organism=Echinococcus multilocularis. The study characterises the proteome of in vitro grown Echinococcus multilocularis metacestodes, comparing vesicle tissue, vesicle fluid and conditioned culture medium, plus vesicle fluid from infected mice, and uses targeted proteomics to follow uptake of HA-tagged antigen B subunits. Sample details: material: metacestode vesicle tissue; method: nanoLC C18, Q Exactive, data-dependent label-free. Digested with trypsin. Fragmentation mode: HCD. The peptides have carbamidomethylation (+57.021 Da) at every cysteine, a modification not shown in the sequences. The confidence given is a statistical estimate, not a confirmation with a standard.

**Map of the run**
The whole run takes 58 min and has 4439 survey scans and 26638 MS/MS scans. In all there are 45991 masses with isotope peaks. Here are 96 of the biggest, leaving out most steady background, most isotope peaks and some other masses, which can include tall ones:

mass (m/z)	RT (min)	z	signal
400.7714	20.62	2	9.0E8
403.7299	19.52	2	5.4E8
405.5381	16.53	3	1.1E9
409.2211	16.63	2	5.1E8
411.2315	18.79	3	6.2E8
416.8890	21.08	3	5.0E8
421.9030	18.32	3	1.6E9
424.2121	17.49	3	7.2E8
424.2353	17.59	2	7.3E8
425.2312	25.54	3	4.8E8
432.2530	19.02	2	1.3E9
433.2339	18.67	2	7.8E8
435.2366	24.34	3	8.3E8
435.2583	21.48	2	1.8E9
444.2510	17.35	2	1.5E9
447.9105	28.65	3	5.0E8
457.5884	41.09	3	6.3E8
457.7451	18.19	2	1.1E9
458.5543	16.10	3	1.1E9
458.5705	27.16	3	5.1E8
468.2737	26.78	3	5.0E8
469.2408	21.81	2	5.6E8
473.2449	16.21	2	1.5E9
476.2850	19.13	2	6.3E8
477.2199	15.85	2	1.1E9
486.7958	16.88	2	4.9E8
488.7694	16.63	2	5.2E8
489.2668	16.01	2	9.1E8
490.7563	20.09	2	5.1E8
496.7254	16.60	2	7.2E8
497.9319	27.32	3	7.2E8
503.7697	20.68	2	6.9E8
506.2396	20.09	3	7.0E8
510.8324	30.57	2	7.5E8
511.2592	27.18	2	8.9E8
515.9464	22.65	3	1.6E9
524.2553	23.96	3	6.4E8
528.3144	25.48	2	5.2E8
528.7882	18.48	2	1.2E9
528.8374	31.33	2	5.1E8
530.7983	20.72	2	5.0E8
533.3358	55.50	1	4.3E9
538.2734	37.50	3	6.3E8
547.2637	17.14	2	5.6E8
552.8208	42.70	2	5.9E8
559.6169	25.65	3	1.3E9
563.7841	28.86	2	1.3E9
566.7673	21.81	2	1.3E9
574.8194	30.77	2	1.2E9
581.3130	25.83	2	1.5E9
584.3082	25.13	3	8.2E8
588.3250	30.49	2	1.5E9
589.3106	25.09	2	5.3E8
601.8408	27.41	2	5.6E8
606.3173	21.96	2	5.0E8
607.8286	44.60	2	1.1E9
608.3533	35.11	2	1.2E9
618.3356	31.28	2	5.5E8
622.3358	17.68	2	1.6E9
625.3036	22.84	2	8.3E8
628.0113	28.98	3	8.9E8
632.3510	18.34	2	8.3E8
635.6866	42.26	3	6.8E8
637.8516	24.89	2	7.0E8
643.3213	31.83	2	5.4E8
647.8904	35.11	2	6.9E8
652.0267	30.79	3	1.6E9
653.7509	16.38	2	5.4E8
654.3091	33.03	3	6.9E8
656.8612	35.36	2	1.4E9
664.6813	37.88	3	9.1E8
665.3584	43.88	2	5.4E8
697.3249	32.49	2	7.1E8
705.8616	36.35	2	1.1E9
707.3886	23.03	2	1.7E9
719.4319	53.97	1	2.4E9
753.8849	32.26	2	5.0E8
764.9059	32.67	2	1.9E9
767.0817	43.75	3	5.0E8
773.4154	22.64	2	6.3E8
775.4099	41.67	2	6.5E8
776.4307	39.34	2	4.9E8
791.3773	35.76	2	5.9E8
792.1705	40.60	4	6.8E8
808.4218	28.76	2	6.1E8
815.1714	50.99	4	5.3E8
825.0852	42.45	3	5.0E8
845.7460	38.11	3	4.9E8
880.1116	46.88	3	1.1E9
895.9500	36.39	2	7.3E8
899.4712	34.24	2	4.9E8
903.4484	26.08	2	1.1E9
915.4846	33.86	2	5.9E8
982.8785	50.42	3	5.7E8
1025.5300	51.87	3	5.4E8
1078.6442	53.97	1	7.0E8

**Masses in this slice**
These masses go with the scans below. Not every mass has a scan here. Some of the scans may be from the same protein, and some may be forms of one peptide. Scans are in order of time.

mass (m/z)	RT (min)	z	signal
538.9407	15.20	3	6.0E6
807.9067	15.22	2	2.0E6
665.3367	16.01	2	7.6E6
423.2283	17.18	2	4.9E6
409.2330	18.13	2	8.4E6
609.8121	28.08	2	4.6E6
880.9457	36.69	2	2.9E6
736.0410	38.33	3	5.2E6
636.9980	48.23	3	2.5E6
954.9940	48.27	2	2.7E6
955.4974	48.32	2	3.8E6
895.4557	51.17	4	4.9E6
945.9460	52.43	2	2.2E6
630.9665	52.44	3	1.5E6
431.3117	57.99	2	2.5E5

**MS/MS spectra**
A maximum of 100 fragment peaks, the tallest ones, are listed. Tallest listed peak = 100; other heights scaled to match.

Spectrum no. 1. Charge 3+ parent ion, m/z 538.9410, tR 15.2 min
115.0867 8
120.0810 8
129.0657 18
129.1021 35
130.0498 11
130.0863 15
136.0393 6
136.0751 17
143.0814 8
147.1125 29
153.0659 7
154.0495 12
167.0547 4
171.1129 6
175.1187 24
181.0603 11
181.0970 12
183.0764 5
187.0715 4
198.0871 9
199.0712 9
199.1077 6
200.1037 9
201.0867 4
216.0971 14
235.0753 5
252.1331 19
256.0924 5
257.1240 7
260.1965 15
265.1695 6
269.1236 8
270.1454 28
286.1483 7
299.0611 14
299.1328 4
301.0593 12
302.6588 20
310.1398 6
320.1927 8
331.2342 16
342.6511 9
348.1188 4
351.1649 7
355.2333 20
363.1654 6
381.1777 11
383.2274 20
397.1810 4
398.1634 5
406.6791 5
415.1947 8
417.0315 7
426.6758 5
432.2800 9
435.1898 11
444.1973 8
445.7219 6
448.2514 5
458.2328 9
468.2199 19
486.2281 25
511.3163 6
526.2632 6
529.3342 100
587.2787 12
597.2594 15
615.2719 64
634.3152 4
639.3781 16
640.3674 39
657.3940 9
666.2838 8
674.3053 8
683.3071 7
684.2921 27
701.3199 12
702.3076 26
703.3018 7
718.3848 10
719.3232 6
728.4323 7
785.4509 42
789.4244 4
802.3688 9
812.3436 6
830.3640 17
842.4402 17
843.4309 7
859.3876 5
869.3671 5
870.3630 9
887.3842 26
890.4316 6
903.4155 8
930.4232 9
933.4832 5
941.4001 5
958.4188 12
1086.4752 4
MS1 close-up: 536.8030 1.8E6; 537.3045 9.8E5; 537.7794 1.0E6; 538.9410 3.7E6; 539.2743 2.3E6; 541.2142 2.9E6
Shortlist: {"EREAESQGAQPTAIK": "99%"}
From: Protein NDRG3 (EmuJ_000190200, A0A087W0Q4)
Peak labels:
147.11	y(1)
260.20	y(2)
331.23	y(3)
432.28	y(4)
529.33	y(5)
265.17	y(5)^2
657.39	y(6)
728.43	y(7)
785.45	y(8)
286.15	b(2)
415.19	b(3)
486.23	b(4)
615.27	b(5)
702.31	b(6)
830.36	b(7)
887.38	b(8)
444.20	b(8)^2
958.42	b(9)
1086.48	b(10)
129.10	y(1)-H2O
130.09	y(1)-NH3
511.32	y(5)-H2O
639.38	y(6)-H2O
640.37	y(6)-NH3
320.19	y(6)-H2O^2
448.25	y(9)-H2O^2
269.12	b(2)-NH3
397.18	b(3)-H2O
398.16	b(3)-NH3
468.22	b(4)-H2O
597.26	b(5)-H2O
299.13	b(5)-H2O^2
684.29	b(6)-H2O
342.65	b(6)-H2O^2
812.34	b(7)-H2O
406.68	b(7)-H2O^2
869.37	b(8)-H2O
870.36	b(8)-NH3
435.19	b(8)-H2O^2
941.40	b(9)-NH3
458.23	a(4)
587.28	a(5)
674.31	a(6)
802.37	a(7)
859.39	a(8)
930.42	a(9)
129.07	int(GA)
171.11	int(PT-CO)
181.10	int(PT-H2O)
183.08	int(EA-H2O)
198.09	int(SQ-H2O)
199.11	int(PT)
200.10	int(AQ)
201.09	int(EA)
216.10	int(SQ)
252.13	int(PTA-H2O)
257.12	int(QGA)
270.15	int(PTA)
383.23	int(PTAI)

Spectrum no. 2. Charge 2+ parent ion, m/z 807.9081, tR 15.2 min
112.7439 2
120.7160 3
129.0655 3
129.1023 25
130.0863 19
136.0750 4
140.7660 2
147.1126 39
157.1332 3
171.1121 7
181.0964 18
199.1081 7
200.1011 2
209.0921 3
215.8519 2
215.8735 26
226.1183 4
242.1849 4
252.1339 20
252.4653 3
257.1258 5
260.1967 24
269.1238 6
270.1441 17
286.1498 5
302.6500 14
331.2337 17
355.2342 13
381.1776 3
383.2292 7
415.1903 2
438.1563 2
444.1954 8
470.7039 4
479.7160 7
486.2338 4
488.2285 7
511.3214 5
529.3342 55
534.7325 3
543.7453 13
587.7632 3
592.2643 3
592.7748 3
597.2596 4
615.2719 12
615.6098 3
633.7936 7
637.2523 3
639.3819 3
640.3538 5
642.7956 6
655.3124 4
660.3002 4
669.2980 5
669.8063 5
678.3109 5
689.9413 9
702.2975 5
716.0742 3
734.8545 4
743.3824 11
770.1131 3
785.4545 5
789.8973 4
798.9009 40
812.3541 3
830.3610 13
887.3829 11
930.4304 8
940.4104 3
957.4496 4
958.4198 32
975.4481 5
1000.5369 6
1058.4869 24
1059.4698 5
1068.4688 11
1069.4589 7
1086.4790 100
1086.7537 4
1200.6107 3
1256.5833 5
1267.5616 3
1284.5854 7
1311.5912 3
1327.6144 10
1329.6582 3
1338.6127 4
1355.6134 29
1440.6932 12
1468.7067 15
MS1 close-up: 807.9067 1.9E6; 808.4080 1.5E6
The same neutral mass as scan 1, in a different charge state and at about the same time. Recurring here: that scan's b(8)^2, b(9), b(10), y(1), y(2), y(3), y(5) and y(8).
Shortlist: {"EREAESQGAQPTAIK": "99%"}
From: Protein NDRG3 (EmuJ_000190200, A0A087W0Q4)
Peak labels:
147.11	y(1)
260.20	y(2)
331.23	y(3)
529.33	y(5)
785.45	y(8)
1000.54	y(10)
1200.61	y(12)
1329.66	y(13)
743.38	y(14)^2
286.15	b(2)
415.19	b(3)
486.23	b(4)
615.27	b(5)
702.30	b(6)
830.36	b(7)
887.38	b(8)
444.20	b(8)^2
958.42	b(9)
479.72	b(9)^2
1086.48	b(10)
543.75	b(10)^2
592.26	b(11)^2
1284.59	b(12)
642.80	b(12)^2
1355.61	b(13)
678.31	b(13)^2
1468.71	b(14)
734.85	b(14)^2
129.10	y(1)-H2O
130.09	y(1)-NH3
242.18	y(2)-H2O
511.32	y(5)-H2O
639.38	y(6)-H2O
269.12	b(2)-NH3
597.26	b(5)-H2O
812.35	b(7)-H2O
940.41	b(9)-H2O
470.70	b(9)-H2O^2
1068.47	b(10)-H2O
1069.46	b(10)-NH3
534.73	b(10)-H2O^2
1267.56	b(12)-NH3
633.79	b(12)-H2O^2
669.30	b(13)-H2O^2
669.81	b(13)-NH3^2
930.43	a(9)
1058.49	a(10)
1256.58	a(12)
1327.61	a(13)
798.90	precursor-H2O^2
129.07	int(GA)
171.11	int(PT-CO)
181.10	int(PT-H2O)
199.11	int(PT)
200.10	int(AQ)
226.12	int(QP)
252.13	int(PTA-H2O)
257.13	int(QGA)
270.14	int(PTA)
383.23	int(PTAI)

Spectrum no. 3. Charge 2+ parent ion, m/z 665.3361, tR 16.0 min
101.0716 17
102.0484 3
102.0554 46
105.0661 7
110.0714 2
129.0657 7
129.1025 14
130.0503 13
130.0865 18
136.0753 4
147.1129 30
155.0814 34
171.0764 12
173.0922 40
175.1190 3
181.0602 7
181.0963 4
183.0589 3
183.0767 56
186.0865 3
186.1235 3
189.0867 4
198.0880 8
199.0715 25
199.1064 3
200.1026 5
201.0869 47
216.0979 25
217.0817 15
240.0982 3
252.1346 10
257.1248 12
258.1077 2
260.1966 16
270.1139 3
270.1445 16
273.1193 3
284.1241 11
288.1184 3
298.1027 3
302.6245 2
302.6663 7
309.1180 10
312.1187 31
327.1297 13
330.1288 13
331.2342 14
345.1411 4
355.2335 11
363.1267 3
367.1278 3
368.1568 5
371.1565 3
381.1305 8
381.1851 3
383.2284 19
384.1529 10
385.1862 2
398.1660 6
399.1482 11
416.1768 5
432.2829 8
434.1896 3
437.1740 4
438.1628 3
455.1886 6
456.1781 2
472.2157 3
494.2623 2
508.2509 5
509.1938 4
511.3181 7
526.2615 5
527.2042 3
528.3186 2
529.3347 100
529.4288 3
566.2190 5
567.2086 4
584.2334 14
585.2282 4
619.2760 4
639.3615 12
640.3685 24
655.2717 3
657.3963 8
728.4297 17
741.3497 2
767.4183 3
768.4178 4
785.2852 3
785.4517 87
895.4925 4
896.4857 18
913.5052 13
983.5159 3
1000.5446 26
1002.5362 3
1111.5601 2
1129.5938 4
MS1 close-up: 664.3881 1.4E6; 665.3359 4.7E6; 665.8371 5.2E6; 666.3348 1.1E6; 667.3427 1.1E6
Compared with scan 1, the neutral mass is about 285.14 Da lighter. Recurring here: that scan's y(1), y(2), y(3), y(4), y(5), y(6), y(7) and y(8). Moved by the same mass: scan 1's b(4) to 201.09 (b(2) here), b(5) to 330.13 (b(3) here).
Shortlist: {"EAESQGAQPTAIK": "99%"}
From: Protein NDRG3 (EmuJ_000190200, A0A087W0Q4)
Peak labels:
147.11	y(1)
260.20	y(2)
331.23	y(3)
432.28	y(4)
529.33	y(5)
657.40	y(6)
728.43	y(7)
785.45	y(8)
913.51	y(9)
1000.54	y(10)
1129.59	y(11)
201.09	b(2)
330.13	b(3)
129.10	y(1)-H2O
130.09	y(1)-NH3
511.32	y(5)-H2O
640.37	y(6)-NH3
768.42	y(8)-NH3
895.49	y(9)-H2O
896.49	y(9)-NH3
983.52	y(10)-NH3
183.08	b(2)-H2O
312.12	b(3)-H2O
399.15	b(4)-H2O
527.20	b(5)-H2O
584.23	b(6)-H2O
655.27	b(7)-H2O
102.06	a(1)
173.09	a(2)
129.07	int(GA)
181.10	int(PT-H2O)
186.09	int(QG)
189.09	int(ES-CO)
198.09	int(SQ-H2O)
199.07	int(ES-H2O)
199.11	int(PT)
200.10	int(AQ)
216.10	int(SQ)
217.08	int(ES)
252.13	int(PTA-H2O)
257.12	int(QGA)
270.14	int(PTA)
273.12	int(SQG)
288.12	int(AES)
327.13	int(ESQ-H2O)
345.14	int(ESQ)
383.23	int(PTAI)
385.19	int(QGAQ)
416.18	int(AESQ)
101.07	imm Q

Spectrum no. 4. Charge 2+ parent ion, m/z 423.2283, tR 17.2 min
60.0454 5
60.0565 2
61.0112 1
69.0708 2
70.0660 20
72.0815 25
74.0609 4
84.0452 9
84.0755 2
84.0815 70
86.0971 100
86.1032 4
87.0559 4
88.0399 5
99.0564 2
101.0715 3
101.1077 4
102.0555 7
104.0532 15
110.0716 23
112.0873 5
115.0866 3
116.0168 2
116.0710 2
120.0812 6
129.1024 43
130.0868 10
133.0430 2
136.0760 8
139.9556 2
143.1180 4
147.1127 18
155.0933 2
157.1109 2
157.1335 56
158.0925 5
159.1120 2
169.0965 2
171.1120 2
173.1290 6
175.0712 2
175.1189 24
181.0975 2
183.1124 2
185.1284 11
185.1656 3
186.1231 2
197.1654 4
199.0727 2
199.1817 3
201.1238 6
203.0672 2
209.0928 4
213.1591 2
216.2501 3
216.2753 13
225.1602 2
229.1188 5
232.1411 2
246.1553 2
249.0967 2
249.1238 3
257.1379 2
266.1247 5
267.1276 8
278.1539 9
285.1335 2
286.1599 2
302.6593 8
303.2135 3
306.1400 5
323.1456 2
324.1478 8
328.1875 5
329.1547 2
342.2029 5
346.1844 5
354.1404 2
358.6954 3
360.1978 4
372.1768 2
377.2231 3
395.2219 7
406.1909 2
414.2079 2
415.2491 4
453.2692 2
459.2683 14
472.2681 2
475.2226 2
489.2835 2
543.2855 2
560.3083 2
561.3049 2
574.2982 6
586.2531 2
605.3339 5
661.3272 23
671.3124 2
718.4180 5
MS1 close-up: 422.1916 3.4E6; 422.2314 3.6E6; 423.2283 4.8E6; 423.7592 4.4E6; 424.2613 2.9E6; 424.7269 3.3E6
Shortlist: {"ALSDLNGR": "99%"}
From: Protein NDRG3 (EmuJ_000190200, A0A087W0Q4)
Peak labels:
175.12	y(1)
232.14	y(2)
346.18	y(3)
459.27	y(4)
574.30	y(5)
661.33	y(6)
185.13	b(2)
158.09	y(1)-NH3
329.15	y(3)-NH3
157.13	a(2)
60.05	imm S
86.10	imm L/I
87.06	imm N
88.04	imm D
112.09	imm R-NH3

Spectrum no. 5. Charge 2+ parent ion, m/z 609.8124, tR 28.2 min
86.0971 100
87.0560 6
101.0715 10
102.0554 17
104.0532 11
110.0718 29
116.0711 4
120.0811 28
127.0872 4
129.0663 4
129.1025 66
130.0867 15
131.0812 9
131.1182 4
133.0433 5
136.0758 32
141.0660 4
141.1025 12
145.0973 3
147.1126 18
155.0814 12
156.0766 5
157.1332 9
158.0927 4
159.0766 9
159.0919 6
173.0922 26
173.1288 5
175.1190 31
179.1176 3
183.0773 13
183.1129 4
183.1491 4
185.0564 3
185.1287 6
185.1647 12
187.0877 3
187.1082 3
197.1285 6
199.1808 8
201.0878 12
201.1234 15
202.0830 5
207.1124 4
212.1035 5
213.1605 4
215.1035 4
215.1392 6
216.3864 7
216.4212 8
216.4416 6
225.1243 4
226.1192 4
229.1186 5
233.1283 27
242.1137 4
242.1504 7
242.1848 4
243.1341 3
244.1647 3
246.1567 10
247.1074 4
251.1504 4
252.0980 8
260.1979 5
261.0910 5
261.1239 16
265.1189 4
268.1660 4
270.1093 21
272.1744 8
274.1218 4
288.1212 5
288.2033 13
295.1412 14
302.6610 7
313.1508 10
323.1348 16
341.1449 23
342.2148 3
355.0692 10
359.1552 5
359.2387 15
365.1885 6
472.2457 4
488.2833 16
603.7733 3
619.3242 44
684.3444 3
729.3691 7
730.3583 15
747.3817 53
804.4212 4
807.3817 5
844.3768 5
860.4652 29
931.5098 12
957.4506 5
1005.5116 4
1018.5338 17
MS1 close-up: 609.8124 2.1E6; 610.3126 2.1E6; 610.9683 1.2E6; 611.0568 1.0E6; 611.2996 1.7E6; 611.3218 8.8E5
Shortlist: {"EASALQMELAR": "99%"}
From: Protein NDRG3 (EmuJ_000190200, A0A087W0Q4)
Peak labels:
175.12	y(1)
246.16	y(2)
359.24	y(3)
488.28	y(4)
619.32	y(5)
747.38	y(6)
860.47	y(7)
931.51	y(8)
1018.53	y(9)
201.09	b(2)
288.12	b(3)
359.16	b(4)
472.25	b(5)
158.09	y(1)-NH3
342.21	y(3)-NH3
729.37	y(6)-H2O
730.36	y(6)-NH3
365.19	y(6)-H2O^2
183.08	b(2)-H2O
270.11	b(3)-H2O
341.14	b(4)-H2O
102.06	a(1)
173.09	a(2)
131.08	int(AS-CO)
141.07	int(AS-H2O)
157.13	int(AL-CO)
159.08	int(AS)
185.13	int(AL)
215.14	int(EL-CO)
225.12	int(EL-H2O)
242.15	int(LQ)
243.13	int(EL)
261.09	int(ME)
86.10	imm L/I
101.07	imm Q
104.05	imm M

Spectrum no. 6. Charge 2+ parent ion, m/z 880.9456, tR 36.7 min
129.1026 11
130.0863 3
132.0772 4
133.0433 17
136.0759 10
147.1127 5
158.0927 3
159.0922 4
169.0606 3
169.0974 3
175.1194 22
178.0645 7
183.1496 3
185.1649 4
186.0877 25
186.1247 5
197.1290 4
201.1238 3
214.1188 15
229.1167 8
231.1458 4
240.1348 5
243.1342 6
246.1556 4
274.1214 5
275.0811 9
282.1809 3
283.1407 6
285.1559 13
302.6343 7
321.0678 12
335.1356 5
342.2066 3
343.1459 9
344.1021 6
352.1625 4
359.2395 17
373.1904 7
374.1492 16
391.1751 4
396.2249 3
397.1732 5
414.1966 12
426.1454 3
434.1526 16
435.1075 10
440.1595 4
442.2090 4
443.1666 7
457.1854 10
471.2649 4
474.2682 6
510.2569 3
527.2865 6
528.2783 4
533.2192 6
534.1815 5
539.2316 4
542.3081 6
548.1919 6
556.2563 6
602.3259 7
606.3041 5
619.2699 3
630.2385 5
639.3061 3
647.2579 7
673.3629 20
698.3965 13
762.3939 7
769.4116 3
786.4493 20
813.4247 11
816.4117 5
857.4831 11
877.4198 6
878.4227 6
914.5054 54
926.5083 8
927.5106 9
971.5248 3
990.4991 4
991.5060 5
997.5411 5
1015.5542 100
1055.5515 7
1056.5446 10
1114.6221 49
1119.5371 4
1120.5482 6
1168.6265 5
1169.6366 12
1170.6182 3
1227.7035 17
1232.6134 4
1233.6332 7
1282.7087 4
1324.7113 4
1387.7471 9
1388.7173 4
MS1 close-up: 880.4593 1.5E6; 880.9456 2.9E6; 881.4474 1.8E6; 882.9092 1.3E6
Shortlist: {"VNCCLVTGALAQDLAR": "99%"}
From: Protein NDRG3 (EmuJ_000190200, A0A087W0Q4)
Peak labels:
175.12	y(1)
246.16	y(2)
359.24	y(3)
474.27	y(4)
602.33	y(5)
673.36	y(6)
786.45	y(7)
857.48	y(8)
914.51	y(9)
1015.55	y(10)
1114.62	y(11)
1227.70	y(12)
1387.75	y(13)
214.12	b(2)
374.15	b(3)
534.18	b(4)
647.26	b(5)
158.09	y(1)-NH3
769.41	y(7)-NH3
997.54	y(10)-H2O
630.24	b(5)-NH3
186.12	a(2)
619.27	a(5)
201.12	int(VT)
229.12	int(DL)
274.12	int(CL)
275.08	int(NC)
321.07	int(CC)
373.19	int(CLV)
434.15	int(CCL)
533.22	int(CCLV)
548.19	int(NCCL)
133.04	imm C(cam)

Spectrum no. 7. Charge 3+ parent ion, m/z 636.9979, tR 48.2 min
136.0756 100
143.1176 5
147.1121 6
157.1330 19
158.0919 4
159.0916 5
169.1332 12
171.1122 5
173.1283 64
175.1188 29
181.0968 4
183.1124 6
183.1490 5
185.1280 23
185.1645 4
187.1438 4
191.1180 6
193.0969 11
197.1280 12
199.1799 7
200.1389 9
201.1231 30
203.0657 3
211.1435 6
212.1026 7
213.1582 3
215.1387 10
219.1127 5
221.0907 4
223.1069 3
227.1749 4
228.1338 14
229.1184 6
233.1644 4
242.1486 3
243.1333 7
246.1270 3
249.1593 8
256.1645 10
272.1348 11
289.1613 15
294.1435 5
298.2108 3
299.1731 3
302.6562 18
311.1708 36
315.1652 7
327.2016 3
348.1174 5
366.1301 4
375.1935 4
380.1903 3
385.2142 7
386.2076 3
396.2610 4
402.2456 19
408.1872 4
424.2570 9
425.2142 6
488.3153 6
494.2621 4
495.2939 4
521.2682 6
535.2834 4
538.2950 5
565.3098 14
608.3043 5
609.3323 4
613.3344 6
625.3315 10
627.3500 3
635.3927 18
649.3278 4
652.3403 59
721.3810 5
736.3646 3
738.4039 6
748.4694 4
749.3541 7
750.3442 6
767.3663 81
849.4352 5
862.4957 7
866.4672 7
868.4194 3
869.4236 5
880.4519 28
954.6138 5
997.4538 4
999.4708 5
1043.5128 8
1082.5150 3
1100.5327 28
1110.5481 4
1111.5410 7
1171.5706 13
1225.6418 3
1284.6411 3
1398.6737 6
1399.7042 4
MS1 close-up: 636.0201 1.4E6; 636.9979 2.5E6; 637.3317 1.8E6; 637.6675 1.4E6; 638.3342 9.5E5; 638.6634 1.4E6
Shortlist: {"SLNPVNLAGYIDSYINR": "99%"}
From: Protein NDRG3 (EmuJ_000190200, A0A087W0Q4)
Peak labels:
175.12	y(1)
289.16	y(2)
402.25	y(3)
565.31	y(4)
652.34	y(5)
767.37	y(6)
880.45	y(7)
1043.51	y(8)
1100.53	y(9)
1171.57	y(10)
201.12	b(2)
315.17	b(3)
625.33	b(6)
866.47	b(9)
158.09	y(1)-NH3
272.13	y(2)-NH3
385.21	y(3)-NH3
749.35	y(6)-H2O
750.34	y(6)-NH3
1082.52	y(9)-H2O
183.11	b(2)-H2O
494.26	b(5)-NH3
608.30	b(6)-NH3
721.38	b(7)-NH3
173.13	a(2)
157.13	int(LA-CO)
169.13	int(PV-CO)
185.13	int(LA)
193.10	int(GY-CO)
197.13	int(PV)
200.14	int(LN-CO)
203.07	int(DS)
212.10	int(NP)
221.09	int(GY)
228.13	int(LN)
229.12	int(ID)
242.15	int(LAG)
299.17	int(NLA)
311.17	int(NPV)
327.20	int(VNL)
348.12	int(DSY-H2O)
366.13	int(DSY)
424.26	int(LNPV)
425.21	int(NPVN)
495.29	int(PVNLA)
136.08	imm Y

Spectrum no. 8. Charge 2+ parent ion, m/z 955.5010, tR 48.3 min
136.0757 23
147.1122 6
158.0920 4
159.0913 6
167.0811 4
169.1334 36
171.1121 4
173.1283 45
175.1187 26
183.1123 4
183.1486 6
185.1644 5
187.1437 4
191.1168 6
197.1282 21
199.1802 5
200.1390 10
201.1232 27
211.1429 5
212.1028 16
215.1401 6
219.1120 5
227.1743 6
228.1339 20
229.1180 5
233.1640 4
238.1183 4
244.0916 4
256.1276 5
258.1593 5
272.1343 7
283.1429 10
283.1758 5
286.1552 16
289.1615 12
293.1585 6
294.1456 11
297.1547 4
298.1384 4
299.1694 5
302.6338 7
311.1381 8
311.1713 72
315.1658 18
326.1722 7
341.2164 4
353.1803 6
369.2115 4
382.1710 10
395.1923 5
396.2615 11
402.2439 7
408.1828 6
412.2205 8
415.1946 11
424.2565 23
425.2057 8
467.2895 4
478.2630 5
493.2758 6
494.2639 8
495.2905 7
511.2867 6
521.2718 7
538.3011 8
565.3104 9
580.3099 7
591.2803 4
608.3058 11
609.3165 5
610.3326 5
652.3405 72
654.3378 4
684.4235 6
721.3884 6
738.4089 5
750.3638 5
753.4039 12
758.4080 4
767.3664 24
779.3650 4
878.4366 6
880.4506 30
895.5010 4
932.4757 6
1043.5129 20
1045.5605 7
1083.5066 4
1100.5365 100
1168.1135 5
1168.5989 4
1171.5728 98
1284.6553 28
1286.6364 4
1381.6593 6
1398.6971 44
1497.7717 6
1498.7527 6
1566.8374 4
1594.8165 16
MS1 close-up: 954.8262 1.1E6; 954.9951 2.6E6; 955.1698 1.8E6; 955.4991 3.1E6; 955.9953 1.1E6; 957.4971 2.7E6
Shortlist: {"SLNPVNLAGYIDSYINR via the M+1 peak": "99%"}
From: Protein NDRG3 (EmuJ_000190200, A0A087W0Q4)
Peak labels:
175.12	y(1)
289.16	y(2)
402.24	y(3)
565.31	y(4)
652.34	y(5)
767.37	y(6)
880.45	y(7)
1043.51	y(8)
1100.54	y(9)
1171.57	y(10)
1284.66	y(11)
1398.70	y(12)
1497.77	y(13)
1594.82	y(14)
201.12	b(2)
315.17	b(3)
412.22	b(4)
511.29	b(5)
738.41	b(7)
158.09	y(1)-NH3
272.13	y(2)-NH3
1083.51	y(9)-NH3
183.11	b(2)-H2O
297.15	b(3)-H2O
298.14	b(3)-NH3
395.19	b(4)-NH3
493.28	b(5)-H2O
494.26	b(5)-NH3
608.31	b(6)-NH3
721.39	b(7)-NH3
173.13	a(2)
169.13	int(PV-CO)
197.13	int(PV)
200.14	int(LN-CO)
212.10	int(NP)
228.13	int(LN)
229.12	int(ID)
299.17	int(NLA)
311.17	int(NPV)
424.26	int(LNPV)
495.29	int(PVNLA)
136.08	imm Y

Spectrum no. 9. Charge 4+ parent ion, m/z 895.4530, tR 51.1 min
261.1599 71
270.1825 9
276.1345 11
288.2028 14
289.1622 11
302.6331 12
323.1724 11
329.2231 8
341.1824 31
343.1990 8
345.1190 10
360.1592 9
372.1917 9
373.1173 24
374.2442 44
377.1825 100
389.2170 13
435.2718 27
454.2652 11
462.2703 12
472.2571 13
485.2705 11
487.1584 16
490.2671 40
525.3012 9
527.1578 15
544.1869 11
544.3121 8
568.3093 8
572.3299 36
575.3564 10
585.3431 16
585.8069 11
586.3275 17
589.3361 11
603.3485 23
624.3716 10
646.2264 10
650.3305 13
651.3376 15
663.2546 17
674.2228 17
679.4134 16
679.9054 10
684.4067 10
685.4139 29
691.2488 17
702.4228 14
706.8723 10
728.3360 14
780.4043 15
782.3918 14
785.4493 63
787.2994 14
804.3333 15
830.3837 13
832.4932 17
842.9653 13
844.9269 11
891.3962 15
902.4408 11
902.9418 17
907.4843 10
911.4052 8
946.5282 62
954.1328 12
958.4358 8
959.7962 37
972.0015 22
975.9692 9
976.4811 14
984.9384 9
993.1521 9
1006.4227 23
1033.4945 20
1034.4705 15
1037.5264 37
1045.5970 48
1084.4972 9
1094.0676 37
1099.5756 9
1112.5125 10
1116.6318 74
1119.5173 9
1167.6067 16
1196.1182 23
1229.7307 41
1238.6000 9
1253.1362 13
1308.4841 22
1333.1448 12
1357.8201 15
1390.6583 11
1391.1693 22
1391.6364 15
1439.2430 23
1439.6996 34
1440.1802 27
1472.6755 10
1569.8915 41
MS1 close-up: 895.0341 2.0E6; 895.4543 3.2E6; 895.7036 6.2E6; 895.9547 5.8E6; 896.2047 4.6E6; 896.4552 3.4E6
Shortlist: {"TQFLLVPDCNGFLMEEDPDKLAVNFLHFLR": "99%"}
From: Protein NDRG3 (EmuJ_000190200, A0A087W0Q4)
Peak labels:
288.20	y(2)
435.27	y(3)
572.33	y(4)
685.41	y(5)
832.49	y(6)
946.53	y(7)
1045.60	y(8)
1116.63	y(9)
1229.73	y(10)
1357.82	y(11)
679.41	y(11)^2
1569.89	y(13)
785.45	y(13)^2
842.97	y(14)^2
907.48	y(15)^2
972.00	y(16)^2
1037.53	y(17)^2
1094.07	y(18)^2
1167.61	y(19)^2
1196.12	y(20)^2
1253.14	y(21)^2
1333.14	y(22)^2
1390.66	y(23)^2
959.80	y(24)^3
377.18	b(3)
490.27	b(4)
603.35	b(5)
702.42	b(6)
360.16	b(3)-NH3
472.26	b(4)-H2O
585.34	b(5)-H2O
586.33	b(5)-NH3
684.41	b(6)-H2O
462.27	a(4)
575.36	a(5)
261.16	int(FL)
276.13	int(QF)
341.18	int(PDK)
373.12	int(PDC)
374.24	int(FLL)
389.22	int(QFL)
454.27	int(PDKL)
487.16	int(PDCN)
525.30	int(PDKLA)
544.19	int(PDCNG)
624.37	int(PDKLAV)
691.25	int(PDCNGF)
1391.17	y(23)^2+i

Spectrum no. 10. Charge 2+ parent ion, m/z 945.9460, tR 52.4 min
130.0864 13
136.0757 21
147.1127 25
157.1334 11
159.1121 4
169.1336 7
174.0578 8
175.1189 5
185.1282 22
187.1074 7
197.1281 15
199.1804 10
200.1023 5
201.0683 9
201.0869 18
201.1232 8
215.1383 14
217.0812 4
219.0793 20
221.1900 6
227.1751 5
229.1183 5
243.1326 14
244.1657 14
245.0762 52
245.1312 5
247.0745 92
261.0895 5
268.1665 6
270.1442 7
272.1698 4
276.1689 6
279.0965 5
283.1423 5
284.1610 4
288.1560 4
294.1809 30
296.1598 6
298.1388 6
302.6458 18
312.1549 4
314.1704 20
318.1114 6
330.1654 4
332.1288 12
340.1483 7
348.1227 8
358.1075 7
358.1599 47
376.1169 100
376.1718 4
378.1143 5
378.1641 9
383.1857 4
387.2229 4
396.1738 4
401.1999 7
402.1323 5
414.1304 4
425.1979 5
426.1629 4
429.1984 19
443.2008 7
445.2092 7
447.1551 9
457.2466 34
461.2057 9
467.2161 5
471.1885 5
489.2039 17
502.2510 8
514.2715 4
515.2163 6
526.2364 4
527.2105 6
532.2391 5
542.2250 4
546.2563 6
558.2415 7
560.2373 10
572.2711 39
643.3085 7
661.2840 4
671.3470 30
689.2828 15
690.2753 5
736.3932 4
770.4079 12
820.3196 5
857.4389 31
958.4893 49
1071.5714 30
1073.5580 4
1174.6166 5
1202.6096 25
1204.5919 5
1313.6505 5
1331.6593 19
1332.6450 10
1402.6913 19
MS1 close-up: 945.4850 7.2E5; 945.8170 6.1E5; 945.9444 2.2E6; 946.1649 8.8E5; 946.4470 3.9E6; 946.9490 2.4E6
Shortlist: {"MDELAEMLTSVVDYFK": "99%"}
From: Protein NDRG3 (EmuJ_000190200, A0A087W0Q4)
Peak labels:
147.11	y(1)
294.18	y(2)
457.25	y(3)
572.27	y(4)
770.41	y(6)
857.44	y(7)
958.49	y(8)
1071.57	y(9)
1202.61	y(10)
1331.66	y(11)
1402.69	y(12)
247.07	b(2)
376.12	b(3)
489.20	b(4)
560.24	b(5)
689.28	b(6)
820.32	b(7)
130.09	y(1)-NH3
276.17	y(2)-H2O
1313.65	y(11)-H2O
358.11	b(3)-H2O
471.19	b(4)-H2O
542.23	b(5)-H2O
219.08	a(2)
348.12	a(3)
461.21	a(4)
532.24	a(5)
661.28	a(6)
157.13	int(LA-CO)
159.11	int(SV-CO)
185.13	int(LA)
187.11	int(SV)
197.13	int(LT-H2O)
201.09	int(AE)
215.14	int(LT)
217.08	int(DE-CO)
243.13	int(EL)
245.08	int(DE)
245.13	int(ML)
261.09	int(EM)
270.14	int(TSV-H2O)
279.10	int(DY)
288.16	int(TSV)
296.16	int(ELA-H2O)
314.17	int(ELA)
332.13	int(AEM)
340.15	int(DEL-H2O)
358.16	int(DEL)
378.16	int(VDY)
387.22	int(TSVV)
401.20	int(SVVD)
426.16	int(DYF)
429.20	int(DELA)
445.21	int(LAEM)
136.08	imm Y

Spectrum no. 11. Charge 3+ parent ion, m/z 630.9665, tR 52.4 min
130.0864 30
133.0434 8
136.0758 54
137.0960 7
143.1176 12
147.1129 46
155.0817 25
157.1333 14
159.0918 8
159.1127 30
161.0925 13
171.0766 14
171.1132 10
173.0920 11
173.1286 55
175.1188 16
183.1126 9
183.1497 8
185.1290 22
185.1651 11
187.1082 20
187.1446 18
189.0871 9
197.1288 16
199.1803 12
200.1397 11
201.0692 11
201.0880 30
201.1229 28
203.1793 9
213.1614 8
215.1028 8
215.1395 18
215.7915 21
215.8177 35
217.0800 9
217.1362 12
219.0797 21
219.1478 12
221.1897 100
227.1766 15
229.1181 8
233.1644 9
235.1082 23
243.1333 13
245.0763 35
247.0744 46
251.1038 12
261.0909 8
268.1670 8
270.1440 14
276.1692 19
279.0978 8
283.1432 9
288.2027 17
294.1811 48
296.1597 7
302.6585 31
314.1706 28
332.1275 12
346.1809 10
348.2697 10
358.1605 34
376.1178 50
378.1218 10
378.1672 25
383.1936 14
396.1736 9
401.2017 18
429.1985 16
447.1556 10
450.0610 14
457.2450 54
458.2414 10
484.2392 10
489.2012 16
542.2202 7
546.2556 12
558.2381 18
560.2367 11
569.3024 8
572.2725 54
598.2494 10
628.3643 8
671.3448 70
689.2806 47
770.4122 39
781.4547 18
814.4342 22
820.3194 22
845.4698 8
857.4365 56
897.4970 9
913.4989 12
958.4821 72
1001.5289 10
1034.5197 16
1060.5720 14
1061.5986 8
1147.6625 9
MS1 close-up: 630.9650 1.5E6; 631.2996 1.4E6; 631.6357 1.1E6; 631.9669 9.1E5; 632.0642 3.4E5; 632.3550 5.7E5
The same neutral mass as scan 10, in a different charge state and at about the same time. Shared peaks include that scan's b(7), y(1), y(2), y(3), y(4), y(6), y(7) and y(8).
Shortlist: {"MDELAEMLTSVVDYFK": "99%"}
From: Protein NDRG3 (EmuJ_000190200, A0A087W0Q4)
Peak labels:
147.11	y(1)
294.18	y(2)
457.25	y(3)
572.27	y(4)
671.34	y(5)
770.41	y(6)
857.44	y(7)
958.48	y(8)
247.07	b(2)
376.12	b(3)
489.20	b(4)
560.24	b(5)
689.28	b(6)
820.32	b(7)
130.09	y(1)-NH3
276.17	y(2)-H2O
542.22	b(5)-H2O
219.08	a(2)
296.16	int(ELA-H2O)
314.17	int(ELA)
332.13	int(AEM)
346.18	int(MLT)
358.16	int(DEL)
378.17	int(VDY)
401.20	int(SVVD)
429.20	int(DELA)
136.08	imm Y

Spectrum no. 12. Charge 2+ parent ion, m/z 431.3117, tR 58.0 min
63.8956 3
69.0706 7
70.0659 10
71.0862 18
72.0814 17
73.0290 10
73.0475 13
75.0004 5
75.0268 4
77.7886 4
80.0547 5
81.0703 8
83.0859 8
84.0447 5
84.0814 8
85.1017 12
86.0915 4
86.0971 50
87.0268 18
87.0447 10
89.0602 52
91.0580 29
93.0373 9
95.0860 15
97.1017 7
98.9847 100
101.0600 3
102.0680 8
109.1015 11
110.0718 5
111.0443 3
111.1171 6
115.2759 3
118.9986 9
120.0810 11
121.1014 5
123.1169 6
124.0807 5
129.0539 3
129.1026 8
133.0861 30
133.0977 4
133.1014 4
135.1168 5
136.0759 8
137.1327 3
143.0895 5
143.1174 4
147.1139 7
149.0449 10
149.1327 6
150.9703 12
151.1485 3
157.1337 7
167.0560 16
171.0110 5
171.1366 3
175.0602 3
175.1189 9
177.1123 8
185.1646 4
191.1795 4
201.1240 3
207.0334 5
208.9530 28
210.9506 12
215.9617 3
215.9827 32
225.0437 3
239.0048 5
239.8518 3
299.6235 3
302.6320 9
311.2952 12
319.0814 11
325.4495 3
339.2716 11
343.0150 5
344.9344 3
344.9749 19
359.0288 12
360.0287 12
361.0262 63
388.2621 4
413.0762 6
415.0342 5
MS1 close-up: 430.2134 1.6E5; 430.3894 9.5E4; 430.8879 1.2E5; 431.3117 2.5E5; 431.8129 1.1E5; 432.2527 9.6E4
Shortlist: no confident match

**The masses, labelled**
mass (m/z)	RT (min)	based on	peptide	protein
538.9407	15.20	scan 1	EREAESQGAQPTAIK	Protein NDRG3 (A0A087W0Q4)
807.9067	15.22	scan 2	EREAESQGAQPTAIK	Protein NDRG3 (A0A087W0Q4)
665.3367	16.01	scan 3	EAESQGAQPTAIK	Protein NDRG3 (A0A087W0Q4)
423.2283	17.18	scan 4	ALSDLNGR	Protein NDRG3 (A0A087W0Q4)
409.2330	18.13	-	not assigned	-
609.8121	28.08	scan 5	EASALQMELAR	Protein NDRG3 (A0A087W0Q4)
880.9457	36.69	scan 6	VNCCLVTGALAQDLAR	Protein NDRG3 (A0A087W0Q4)
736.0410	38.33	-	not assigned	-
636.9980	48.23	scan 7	SLNPVNLAGYIDSYINR	Protein NDRG3 (A0A087W0Q4)
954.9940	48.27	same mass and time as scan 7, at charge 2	SLNPVNLAGYIDSYINR	Protein NDRG3 (A0A087W0Q4)
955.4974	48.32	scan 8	SLNPVNLAGYIDSYINR via the M+1 peak	Protein NDRG3 (A0A087W0Q4)
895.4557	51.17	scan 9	TQFLLVPDCNGFLMEEDPDKLAVNFLHFLR	Protein NDRG3 (A0A087W0Q4)
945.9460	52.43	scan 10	MDELAEMLTSVVDYFK	Protein NDRG3 (A0A087W0Q4)
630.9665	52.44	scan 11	MDELAEMLTSVVDYFK	Protein NDRG3 (A0A087W0Q4)
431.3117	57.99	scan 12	not assigned	-

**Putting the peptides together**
- Scans 1, 2, 3, 4, 5, 6, 7, 8, 9, 10 and 11: 8 peptides of Protein NDRG3 (EmuJ_000190200, A0A087W0Q4). These scans cover residues 186-201, 295-311, 330-368, 374-403 and 419-429 of its 446 residues.